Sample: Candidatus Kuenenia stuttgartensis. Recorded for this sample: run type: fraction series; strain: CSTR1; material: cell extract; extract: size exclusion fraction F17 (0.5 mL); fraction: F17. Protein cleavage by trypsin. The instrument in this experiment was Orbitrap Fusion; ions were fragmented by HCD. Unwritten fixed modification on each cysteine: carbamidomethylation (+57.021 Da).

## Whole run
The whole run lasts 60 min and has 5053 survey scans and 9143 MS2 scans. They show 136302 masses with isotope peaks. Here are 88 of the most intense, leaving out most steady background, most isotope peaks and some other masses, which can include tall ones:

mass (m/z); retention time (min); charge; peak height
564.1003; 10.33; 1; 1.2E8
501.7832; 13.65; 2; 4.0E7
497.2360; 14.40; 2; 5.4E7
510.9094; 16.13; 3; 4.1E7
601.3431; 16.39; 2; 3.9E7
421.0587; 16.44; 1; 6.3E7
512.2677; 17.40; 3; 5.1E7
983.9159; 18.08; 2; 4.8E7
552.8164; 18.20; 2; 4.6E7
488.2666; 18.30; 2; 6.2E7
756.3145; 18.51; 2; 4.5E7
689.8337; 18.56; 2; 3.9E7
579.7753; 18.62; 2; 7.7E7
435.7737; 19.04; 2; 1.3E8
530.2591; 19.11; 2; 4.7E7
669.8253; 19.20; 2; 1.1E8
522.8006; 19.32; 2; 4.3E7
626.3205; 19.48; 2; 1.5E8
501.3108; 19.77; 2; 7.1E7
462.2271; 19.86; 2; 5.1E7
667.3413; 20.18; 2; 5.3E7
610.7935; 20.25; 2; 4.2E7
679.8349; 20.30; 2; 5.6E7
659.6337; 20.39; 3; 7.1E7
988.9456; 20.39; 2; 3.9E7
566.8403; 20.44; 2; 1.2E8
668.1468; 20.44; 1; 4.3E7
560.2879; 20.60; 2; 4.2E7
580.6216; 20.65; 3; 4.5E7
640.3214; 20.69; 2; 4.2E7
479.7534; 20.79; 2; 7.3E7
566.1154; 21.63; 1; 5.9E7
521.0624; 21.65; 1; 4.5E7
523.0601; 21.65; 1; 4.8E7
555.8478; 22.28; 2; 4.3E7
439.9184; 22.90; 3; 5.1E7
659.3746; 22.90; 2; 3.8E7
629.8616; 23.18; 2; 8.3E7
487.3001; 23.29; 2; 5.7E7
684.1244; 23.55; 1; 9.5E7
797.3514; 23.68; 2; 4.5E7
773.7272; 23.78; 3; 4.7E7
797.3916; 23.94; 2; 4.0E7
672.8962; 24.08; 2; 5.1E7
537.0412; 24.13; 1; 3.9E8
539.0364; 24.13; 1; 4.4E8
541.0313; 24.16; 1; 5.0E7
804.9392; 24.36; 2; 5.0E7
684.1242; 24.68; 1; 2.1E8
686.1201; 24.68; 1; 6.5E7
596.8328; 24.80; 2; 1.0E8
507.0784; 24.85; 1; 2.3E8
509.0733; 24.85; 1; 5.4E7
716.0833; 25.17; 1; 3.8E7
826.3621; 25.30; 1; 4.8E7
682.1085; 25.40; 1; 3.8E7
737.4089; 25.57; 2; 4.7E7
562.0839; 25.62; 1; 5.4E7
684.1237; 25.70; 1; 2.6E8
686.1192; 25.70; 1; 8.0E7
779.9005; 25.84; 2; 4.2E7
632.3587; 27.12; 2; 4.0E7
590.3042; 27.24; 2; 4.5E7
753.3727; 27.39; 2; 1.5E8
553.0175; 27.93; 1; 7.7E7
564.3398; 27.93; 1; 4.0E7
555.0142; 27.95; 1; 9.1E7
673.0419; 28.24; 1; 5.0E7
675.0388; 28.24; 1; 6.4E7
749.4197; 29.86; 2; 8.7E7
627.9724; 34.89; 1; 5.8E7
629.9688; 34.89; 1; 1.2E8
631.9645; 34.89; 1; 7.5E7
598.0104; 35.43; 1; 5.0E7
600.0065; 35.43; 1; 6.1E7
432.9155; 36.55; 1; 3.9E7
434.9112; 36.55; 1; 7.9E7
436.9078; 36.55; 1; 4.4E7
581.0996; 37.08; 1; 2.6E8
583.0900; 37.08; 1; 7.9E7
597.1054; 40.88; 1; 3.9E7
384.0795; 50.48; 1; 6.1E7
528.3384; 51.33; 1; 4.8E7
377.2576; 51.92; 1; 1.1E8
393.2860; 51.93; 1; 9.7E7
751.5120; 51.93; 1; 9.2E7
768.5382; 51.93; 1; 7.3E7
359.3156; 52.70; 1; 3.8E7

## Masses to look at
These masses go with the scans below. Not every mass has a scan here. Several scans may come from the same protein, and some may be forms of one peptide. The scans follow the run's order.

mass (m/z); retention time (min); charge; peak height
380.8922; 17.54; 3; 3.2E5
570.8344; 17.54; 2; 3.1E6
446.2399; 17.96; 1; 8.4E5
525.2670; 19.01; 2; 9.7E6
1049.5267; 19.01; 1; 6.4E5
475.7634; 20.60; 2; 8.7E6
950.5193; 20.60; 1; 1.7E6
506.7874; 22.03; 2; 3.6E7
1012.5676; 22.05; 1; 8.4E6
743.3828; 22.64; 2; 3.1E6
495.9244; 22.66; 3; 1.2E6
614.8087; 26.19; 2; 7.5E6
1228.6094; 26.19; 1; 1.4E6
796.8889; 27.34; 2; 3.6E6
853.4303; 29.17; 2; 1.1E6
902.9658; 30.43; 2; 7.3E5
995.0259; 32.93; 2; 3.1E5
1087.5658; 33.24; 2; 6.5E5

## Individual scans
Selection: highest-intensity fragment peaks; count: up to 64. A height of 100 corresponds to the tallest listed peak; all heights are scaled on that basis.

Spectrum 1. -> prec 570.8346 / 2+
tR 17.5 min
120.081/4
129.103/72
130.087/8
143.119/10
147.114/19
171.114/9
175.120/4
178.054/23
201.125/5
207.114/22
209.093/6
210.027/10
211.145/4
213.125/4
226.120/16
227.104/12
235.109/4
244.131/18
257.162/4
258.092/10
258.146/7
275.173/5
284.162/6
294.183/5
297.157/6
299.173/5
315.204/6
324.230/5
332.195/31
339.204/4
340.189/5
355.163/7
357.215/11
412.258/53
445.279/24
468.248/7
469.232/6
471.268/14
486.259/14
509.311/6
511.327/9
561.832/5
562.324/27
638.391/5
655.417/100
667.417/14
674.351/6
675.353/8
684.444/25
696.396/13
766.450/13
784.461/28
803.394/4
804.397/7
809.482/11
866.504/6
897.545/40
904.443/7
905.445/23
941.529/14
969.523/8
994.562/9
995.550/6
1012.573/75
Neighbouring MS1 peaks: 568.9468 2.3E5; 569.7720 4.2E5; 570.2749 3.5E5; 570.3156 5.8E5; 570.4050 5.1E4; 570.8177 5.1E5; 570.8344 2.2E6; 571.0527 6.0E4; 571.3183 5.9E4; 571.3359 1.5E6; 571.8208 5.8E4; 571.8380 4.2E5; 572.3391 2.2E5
Best hit: KDIEPILGQK (99%)
Identified fragments: 655.417 -> y6; 1012.573 -> y9; 129.103 -> y1-H2O; 412.258 -> int(ILGQ); 897.545 -> y8; 332.195 -> y3; 784.461 -> y7; 562.324 -> p-NH3^2; 445.279 -> y4; 147.114 -> y1; 244.131 -> b2; 226.120 -> b2-H2O; 486.259 -> b4; 696.396 -> b6; 766.450 -> y7-H2O; 227.104 -> b2-NH3; 809.482 -> b7; 357.215 -> b3; 143.119 -> int(LG-CO); 994.562 -> b9; 171.114 -> int(LG); 130.087 -> y1-NH3; 258.146 -> y2-NH3; 468.248 -> b4-H2O; 469.232 -> b4-NH3; 866.504 -> b8; 509.311 -> int(PILGQ); 995.550 -> y9-NH3; 561.832 -> p-H2O^2; 340.189 -> b3-NH3; 638.391 -> y6-NH3; 324.230 -> int(PIL); 275.173 -> y2; 299.173 -> int(LGQ); 211.145 -> int(PI); 339.204 -> b3-H2O; 257.162 -> y2-H2O

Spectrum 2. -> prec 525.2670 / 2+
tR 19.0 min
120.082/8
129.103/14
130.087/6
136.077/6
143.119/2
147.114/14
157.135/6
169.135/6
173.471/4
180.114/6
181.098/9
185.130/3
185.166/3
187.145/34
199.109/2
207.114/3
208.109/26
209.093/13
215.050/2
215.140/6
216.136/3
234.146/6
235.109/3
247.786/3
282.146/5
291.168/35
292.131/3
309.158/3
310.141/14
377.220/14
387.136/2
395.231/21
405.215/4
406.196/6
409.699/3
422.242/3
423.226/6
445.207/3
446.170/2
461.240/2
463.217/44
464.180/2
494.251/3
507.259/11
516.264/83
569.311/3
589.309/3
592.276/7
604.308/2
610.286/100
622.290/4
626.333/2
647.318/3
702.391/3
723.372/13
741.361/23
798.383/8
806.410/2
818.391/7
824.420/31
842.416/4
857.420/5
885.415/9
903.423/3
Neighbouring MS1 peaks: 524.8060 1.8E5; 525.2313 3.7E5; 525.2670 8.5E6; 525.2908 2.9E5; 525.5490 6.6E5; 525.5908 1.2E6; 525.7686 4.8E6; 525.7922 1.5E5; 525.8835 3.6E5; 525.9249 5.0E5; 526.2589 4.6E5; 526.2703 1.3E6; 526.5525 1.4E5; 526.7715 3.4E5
Best hit: QPTIFGDGSK (99%)
Identified fragments: 610.286 -> y6; 516.264 -> p-H2O^2; 463.217 -> y5; 291.168 -> y3; 187.145 -> int(TI-CO); 824.420 -> y8; 208.109 -> b2-H2O; 741.361 -> b7-H2O; 310.141 -> b3-NH3; 129.103 -> y1-H2O; 147.114 -> y1; 723.372 -> y7; 209.093 -> b2-NH3; 885.415 -> b9-H2O; 181.098 -> int(PT-H2O); 120.082 -> immonium F; 798.383 -> b8-H2O; 592.276 -> y6-H2O; 234.146 -> y2; 423.226 -> b4-NH3; 215.140 -> int(TI); 130.087 -> y1-NH3; 406.196 -> y4; 903.423 -> b9; 445.207 -> y5-H2O; 216.136 -> y2-H2O; 309.158 -> b3-H2O; 569.311 -> b5-H2O; 422.242 -> b4-H2O; 806.410 -> y8-H2O; 199.109 -> int(PT); 626.333 -> b6-H2O; 461.240 -> y9^2

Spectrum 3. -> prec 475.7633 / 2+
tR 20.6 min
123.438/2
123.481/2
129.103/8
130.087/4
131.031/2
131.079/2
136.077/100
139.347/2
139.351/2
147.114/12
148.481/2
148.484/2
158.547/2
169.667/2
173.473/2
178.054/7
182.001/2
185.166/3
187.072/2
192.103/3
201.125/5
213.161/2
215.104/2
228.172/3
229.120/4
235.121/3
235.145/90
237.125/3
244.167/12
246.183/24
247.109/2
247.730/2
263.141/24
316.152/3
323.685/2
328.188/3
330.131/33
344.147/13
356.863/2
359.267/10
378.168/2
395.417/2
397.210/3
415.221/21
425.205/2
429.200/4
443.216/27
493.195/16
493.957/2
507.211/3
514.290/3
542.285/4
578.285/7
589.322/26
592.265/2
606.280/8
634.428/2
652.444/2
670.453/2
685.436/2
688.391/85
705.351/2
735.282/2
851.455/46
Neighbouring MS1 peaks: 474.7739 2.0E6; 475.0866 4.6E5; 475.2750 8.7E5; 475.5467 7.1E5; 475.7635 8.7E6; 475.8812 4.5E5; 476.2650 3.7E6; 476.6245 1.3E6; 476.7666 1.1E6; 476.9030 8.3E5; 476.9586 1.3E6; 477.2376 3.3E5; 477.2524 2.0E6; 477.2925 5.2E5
Best hit: VYVDDIVK (99%)
Identified fragments: 136.077 -> immonium Y; 235.145 -> a2; 688.391 -> y6; 851.455 -> y7; 330.131 -> int(VDD); 443.216 -> int(VDDI); 589.322 -> y5; 263.141 -> b2; 246.183 -> y2; 493.195 -> int(YVDD); 344.147 -> int(DDI); 147.114 -> y1; 359.267 -> y3; 129.103 -> y1-H2O; 201.125 -> int(DI-CO); 130.087 -> y1-NH3; 229.120 -> int(DI); 228.172 -> y2-H2O; 328.188 -> int(DIV); 185.166 -> int(IV-CO); 378.168 -> int(YVD); 215.104 -> int(VD); 592.265 -> b5; 213.161 -> int(IV); 705.351 -> b6

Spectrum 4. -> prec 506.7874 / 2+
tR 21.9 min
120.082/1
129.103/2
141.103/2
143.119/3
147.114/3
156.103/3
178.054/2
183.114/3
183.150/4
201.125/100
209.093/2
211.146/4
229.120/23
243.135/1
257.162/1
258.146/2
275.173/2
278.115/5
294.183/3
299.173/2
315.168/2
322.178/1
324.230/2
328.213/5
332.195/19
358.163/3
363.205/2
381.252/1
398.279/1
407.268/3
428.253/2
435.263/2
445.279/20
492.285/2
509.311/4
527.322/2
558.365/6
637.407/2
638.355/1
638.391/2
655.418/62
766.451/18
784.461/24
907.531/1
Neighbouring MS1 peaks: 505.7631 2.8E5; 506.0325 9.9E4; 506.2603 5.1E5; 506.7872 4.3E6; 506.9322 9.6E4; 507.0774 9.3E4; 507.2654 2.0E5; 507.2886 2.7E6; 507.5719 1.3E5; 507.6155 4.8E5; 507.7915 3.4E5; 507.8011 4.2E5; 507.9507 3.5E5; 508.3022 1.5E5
Relative to scan 1, this peptide measures about 128.09 Da lighter. Recurring here: scan 1's y1, y2, y3, y4, y6 and y7. Moved by the same mass: that scan's b3 to 229.120 (b2 here), b4 to 358.163 (b3 here).
Best hit: DIEPILGQK (99%)
Identified fragments: 201.125 -> a2; 655.418 -> y6; 784.461 -> y7; 229.120 -> b2; 445.279 -> y4; 332.195 -> y3; 766.451 -> y7-H2O; 558.365 -> y5; 328.213 -> y6^2; 183.150 -> int(PI-CO); 509.311 -> int(PILGQ); 211.146 -> int(PI); 147.114 -> y1; 358.163 -> b3; 129.103 -> y1-H2O; 258.146 -> y2-NH3; 275.173 -> y2; 324.230 -> int(PIL); 299.173 -> int(LGQ); 315.168 -> y3-NH3; 428.253 -> y4-NH3; 638.391 -> y6-NH3; 381.252 -> int(PILG); 257.162 -> y2-H2O; 243.135 -> int(IE)

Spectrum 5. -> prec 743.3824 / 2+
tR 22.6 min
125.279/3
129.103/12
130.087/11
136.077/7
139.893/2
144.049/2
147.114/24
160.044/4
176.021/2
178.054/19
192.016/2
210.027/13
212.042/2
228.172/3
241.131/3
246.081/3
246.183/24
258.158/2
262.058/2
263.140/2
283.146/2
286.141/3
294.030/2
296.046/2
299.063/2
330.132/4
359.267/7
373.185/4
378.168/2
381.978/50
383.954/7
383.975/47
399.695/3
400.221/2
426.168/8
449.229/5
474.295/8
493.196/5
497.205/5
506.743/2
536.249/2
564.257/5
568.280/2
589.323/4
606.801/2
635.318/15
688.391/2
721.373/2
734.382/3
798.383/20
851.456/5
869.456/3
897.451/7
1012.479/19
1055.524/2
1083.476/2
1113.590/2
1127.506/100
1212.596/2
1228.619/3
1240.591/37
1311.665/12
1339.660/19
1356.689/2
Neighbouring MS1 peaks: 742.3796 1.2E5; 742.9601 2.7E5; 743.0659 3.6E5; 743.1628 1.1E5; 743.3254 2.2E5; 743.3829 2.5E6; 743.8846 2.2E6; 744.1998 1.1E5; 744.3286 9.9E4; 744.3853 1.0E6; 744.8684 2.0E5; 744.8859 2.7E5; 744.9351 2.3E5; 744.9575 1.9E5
Against scan 3, the neutral mass is about 535.24 Da heavier. The peaks in common include scan 3's y1, y2, y3, y5, y6 and y7. Moved by the same mass: scan 3's b2 to 798.383 (b6 here), b5 to 1127.506 (b9 here), b6 to 1240.591 (b10 here).
Best hit: TRDYVYVDDIVK (99%)
Identified fragments: 1127.506 -> b9; 1240.591 -> b10; 246.183 -> y2; 147.114 -> y1; 798.383 -> b6; 1339.660 -> b11; 1012.479 -> b8; 635.318 -> b5; 129.103 -> y1-H2O; 1311.665 -> a11; 130.087 -> y1-NH3; 474.295 -> y4; 897.451 -> b7; 359.267 -> y3; 136.077 -> immonium Y; 493.196 -> int(YVDD); 564.257 -> b9^2; 851.456 -> y7; 449.229 -> b7^2; 330.132 -> int(VDD); 589.323 -> y5; 373.185 -> b3; 228.172 -> y2-H2O; 1228.619 -> y10; 241.131 -> b2-NH3; 869.456 -> a7; 399.695 -> b6^2; 734.382 -> p-H2O^2; 263.140 -> int(YV); 378.168 -> int(DYV); 258.158 -> b2; 506.743 -> b8^2; 688.391 -> y6; 1113.590 -> y9; 1212.596 -> a10; 536.249 -> b4

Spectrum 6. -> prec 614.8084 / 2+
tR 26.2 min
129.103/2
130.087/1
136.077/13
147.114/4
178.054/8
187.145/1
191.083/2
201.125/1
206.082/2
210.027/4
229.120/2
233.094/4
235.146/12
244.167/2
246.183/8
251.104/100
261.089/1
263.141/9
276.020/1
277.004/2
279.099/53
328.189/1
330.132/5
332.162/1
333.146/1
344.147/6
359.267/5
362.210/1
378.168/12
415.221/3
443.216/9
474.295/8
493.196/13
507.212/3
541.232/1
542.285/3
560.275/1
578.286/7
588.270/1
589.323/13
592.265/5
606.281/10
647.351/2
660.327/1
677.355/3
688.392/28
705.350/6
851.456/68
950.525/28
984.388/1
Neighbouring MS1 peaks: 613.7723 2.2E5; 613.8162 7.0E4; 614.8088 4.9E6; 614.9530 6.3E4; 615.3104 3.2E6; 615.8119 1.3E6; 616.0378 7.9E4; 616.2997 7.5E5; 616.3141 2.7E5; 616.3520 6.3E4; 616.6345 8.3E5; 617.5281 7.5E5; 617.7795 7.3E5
Against scan 5, this peptide measures about 257.15 Da lighter. Shared peaks include that scan's y1, y2, y3, y4, y5, y6 and y7. Moved by the same mass: scan 5's b4 to 279.099 (b2 here), b5 to 378.168 (b3 here), b6 to 541.232 (b4 here).
Best hit: DYVYVDDIVK (99%)
Identified fragments: 251.104 -> a2; 851.456 -> y7; 279.099 -> b2; 688.392 -> y6; 950.525 -> y8; 493.196 -> int(YVDD); 589.323 -> y5; 136.077 -> immonium Y; 378.168 -> b3; 235.146 -> int(YV-CO); 263.141 -> int(YV); 443.216 -> int(VDDI); 246.183 -> y2; 474.295 -> y4; 344.147 -> int(DDI); 330.132 -> int(VDD); 359.267 -> y3; 147.114 -> y1; 129.103 -> y1-H2O; 229.120 -> int(DI); 328.189 -> int(DIV); 130.087 -> y1-NH3; 261.089 -> b2-H2O; 201.125 -> int(DI-CO); 362.210 -> int(VYV); 541.232 -> b4

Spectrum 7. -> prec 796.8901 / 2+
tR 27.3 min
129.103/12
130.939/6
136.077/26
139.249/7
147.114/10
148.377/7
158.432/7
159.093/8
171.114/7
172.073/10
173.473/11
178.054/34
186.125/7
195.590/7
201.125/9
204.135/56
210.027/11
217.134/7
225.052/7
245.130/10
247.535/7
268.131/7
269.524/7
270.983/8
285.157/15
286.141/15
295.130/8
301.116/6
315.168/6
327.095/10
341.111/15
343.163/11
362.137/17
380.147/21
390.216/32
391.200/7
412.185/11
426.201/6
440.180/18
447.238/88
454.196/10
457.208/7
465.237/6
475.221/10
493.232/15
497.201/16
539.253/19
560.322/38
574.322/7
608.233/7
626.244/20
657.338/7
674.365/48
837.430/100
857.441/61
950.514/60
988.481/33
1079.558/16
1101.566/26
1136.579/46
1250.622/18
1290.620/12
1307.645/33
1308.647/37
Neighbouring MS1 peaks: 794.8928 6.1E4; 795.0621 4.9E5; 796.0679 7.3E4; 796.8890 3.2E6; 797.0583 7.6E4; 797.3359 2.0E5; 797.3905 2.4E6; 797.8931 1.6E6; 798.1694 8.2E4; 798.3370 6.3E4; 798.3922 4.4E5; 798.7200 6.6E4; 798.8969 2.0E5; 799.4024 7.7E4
Best hit: GDIGNGEIYNLGWGK (99%)
Identified fragments: 837.430 -> y7; 447.238 -> y4; 950.514 -> y8; 204.135 -> y2; 674.365 -> y6; 1136.579 -> y10; 560.322 -> y5; 1308.647 -> y12 iso1; 1307.645 -> y12; 390.216 -> y3; 136.077 -> immonium Y; 626.244 -> b7-NH3; 440.180 -> b5-NH3; 1250.622 -> y11; 497.201 -> b6-NH3; 1079.558 -> y9; 286.141 -> b3; 285.157 -> int(IGN); 1290.620 -> y12-NH3; 129.103 -> y1-H2O; 343.163 -> b4; 147.114 -> y1; 172.073 -> int(GN); 159.093 -> immonium W; 186.125 -> y2-H2O; 657.338 -> y6-NH3; 171.114 -> int(IG); 457.208 -> b5; 391.200 -> int(IYN); 268.131 -> b3-H2O; 315.168 -> a4; 301.116 -> int(NGE)

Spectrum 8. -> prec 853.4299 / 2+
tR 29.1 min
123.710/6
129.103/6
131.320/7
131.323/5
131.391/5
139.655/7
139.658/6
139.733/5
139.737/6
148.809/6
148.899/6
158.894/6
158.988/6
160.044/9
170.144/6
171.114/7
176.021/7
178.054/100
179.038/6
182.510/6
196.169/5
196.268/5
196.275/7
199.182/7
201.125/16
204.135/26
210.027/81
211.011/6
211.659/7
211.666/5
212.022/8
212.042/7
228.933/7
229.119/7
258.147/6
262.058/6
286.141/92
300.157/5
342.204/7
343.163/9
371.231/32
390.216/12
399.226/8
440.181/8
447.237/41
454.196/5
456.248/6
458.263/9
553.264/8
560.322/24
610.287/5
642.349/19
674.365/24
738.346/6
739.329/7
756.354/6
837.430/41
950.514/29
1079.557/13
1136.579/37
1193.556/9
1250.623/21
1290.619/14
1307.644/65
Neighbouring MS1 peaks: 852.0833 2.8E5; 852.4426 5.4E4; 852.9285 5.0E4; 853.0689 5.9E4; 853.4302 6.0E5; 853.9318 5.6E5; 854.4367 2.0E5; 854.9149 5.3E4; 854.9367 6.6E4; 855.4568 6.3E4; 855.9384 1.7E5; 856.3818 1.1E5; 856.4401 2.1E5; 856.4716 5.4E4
Compared with scan 7, the neutral mass is about 113.08 Da heavier. The peaks in common include scan 7's y5, y6, y7, y8, y9, y10, y11 and y12. Moved by the same mass: scan 7's b3 to 399.226 (b4 here), b4 to 456.248 (b5 here).
Best hit: LGDIGNGEIYNLGWGK (99%)
Identified fragments: 286.141 -> b3; 1307.644 -> y12; 837.430 -> y7; 447.237 -> y4; 1136.579 -> y10; 371.231 -> a4; 950.514 -> y8; 204.135 -> y2; 560.322 -> y5; 674.365 -> y6; 1250.623 -> y11; 201.125 -> int(DI-CO); 1290.619 -> y12-NH3; 1079.557 -> y9; 390.216 -> y3; 343.163 -> int(GDIG); 553.264 -> b6-NH3; 399.226 -> b4; 229.119 -> int(DI); 171.114 -> b2; 739.329 -> b8-NH3; 129.103 -> y1-H2O; 258.147 -> a3; 456.248 -> b5; 756.354 -> b8; 738.346 -> b8-H2O; 300.157 -> int(GEI); 610.287 -> b7-NH3

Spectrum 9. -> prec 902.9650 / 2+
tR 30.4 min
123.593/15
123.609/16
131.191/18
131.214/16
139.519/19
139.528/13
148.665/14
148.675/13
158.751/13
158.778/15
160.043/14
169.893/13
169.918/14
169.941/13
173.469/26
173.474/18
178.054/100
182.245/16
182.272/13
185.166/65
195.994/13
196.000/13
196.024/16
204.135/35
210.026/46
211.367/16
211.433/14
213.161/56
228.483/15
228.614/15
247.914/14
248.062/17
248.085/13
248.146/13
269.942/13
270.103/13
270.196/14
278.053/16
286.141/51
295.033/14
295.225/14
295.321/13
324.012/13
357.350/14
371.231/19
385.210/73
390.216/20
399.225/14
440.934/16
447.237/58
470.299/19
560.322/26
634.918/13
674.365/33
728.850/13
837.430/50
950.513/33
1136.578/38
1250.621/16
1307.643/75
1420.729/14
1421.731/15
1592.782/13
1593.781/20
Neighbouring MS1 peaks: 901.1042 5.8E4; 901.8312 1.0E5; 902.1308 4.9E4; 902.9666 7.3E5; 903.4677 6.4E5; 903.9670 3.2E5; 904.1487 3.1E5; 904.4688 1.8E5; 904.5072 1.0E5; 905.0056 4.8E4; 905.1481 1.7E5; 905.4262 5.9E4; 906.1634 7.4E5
Compared with scan 8, the neutral mass is about 99.07 Da heavier. Shared peaks include that scan's y4, y5, y6, y7, y8, y10, y11 and y12. Shifted by that mass: that scan's b3 to 385.210 (b4 here).
Best hit: VLGDIGNGEIYNLGWGK (99%)
Identified fragments: 1307.643 -> y12; 385.210 -> b4; 185.166 -> a2; 447.237 -> y4; 213.161 -> b2; 286.141 -> int(LGD); 837.430 -> y7; 1136.578 -> y10; 204.135 -> y2; 950.513 -> y8; 674.365 -> y6; 560.322 -> y5; 1593.781 -> y15 iso1; 390.216 -> y3; 1250.621 -> y11; 1421.731 -> y13 iso1; 399.225 -> int(LGDI); 1420.729 -> y13; 1592.782 -> y15

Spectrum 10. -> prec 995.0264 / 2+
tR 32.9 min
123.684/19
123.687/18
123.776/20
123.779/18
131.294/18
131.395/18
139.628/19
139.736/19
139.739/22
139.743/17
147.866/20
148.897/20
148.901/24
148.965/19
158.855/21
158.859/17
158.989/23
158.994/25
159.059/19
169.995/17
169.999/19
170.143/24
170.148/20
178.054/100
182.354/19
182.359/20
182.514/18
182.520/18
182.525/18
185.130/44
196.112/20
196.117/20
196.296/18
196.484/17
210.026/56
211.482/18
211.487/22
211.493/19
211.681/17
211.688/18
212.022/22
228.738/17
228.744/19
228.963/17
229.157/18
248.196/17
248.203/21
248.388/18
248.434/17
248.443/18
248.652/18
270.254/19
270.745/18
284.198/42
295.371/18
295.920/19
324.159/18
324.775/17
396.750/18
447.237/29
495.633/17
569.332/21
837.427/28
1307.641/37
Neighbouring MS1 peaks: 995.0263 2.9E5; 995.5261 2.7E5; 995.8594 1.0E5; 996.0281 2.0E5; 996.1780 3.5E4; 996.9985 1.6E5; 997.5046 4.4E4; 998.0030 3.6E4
Against scan 9, the neutral mass is about 184.12 Da heavier. Shared peaks include scan 9's y4, y7 and y12. Shifted by that mass: that scan's b4 to 569.332 (b6 here).
Best hit: IAVLGDIGNGEIYNLGWGK (85%)
Identified fragments: 185.130 -> b2; 284.198 -> b3; 1307.641 -> y12; 447.237 -> y4; 837.427 -> y7; 569.332 -> b6

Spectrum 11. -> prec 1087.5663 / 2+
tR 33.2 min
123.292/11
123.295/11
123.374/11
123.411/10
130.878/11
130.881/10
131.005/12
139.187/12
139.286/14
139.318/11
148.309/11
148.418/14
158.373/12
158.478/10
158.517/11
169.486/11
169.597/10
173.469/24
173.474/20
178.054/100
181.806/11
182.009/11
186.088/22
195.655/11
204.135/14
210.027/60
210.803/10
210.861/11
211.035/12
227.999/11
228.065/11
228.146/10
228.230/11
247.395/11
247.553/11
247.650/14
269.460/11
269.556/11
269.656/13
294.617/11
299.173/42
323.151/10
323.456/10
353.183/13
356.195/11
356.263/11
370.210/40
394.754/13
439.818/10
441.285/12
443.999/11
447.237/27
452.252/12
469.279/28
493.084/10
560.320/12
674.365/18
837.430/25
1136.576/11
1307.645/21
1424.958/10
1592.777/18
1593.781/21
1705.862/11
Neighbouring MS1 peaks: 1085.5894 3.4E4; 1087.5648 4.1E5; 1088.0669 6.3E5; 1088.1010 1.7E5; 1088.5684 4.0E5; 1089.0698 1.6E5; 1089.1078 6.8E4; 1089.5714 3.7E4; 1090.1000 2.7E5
Compared with scan 10, the neutral mass is about 185.08 Da heavier. The peaks in common include that scan's y4, y7 and y12. Shifted by that mass: that scan's b2 to 370.210 (b4 here), b3 to 469.279 (b5 here).
Best hit: ANIAVLGDIGNGEIYNLGWGK (99%)
Identified fragments: 299.173 -> b3; 370.210 -> b4; 469.279 -> b5; 447.237 -> y4; 837.430 -> y7; 186.088 -> b2; 1593.781 -> y15 iso1; 1307.645 -> y12; 674.365 -> y6; 1592.777 -> y15; 204.135 -> y2; 353.183 -> b4-NH3; 441.285 -> a5; 452.252 -> b5-NH3; 560.320 -> y5; 1136.576 -> y10; 1705.862 -> y16

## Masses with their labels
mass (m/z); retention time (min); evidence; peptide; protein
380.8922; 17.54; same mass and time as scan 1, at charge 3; KDIEPILGQK; RmlB
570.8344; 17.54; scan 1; KDIEPILGQK; RmlB
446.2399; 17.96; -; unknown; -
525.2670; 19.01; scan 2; QPTIFGDGSK; RmlB
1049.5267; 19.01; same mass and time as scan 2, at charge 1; QPTIFGDGSK; RmlB
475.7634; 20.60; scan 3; VYVDDIVK; RmlB
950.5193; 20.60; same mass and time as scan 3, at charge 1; VYVDDIVK; RmlB
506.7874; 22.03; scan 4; DIEPILGQK; RmlB
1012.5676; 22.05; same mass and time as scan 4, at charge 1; DIEPILGQK; RmlB
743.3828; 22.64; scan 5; TRDYVYVDDIVK; RmlB
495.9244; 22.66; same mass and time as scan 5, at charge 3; TRDYVYVDDIVK; RmlB
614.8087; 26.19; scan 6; DYVYVDDIVK; RmlB
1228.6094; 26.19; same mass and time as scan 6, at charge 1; DYVYVDDIVK; RmlB
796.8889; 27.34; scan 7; GDIGNGEIYNLGWGK; RmlB
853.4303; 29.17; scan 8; LGDIGNGEIYNLGWGK; RmlB
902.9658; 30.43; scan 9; VLGDIGNGEIYNLGWGK; RmlB
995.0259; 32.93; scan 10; IAVLGDIGNGEIYNLGWGK; RmlB
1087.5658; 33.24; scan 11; ANIAVLGDIGNGEIYNLGWGK; RmlB

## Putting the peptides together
- Scans 1, 2, 3, 4, 5, 6, 7, 8, 9, 10 and 11: 11 peptides of Putative UDP-glucose 4-epimerase (RmlB, Q1Q482, Kuenenia stuttgartiensis). These scans cover residues 198-240 and 257-266 of its 319 residues.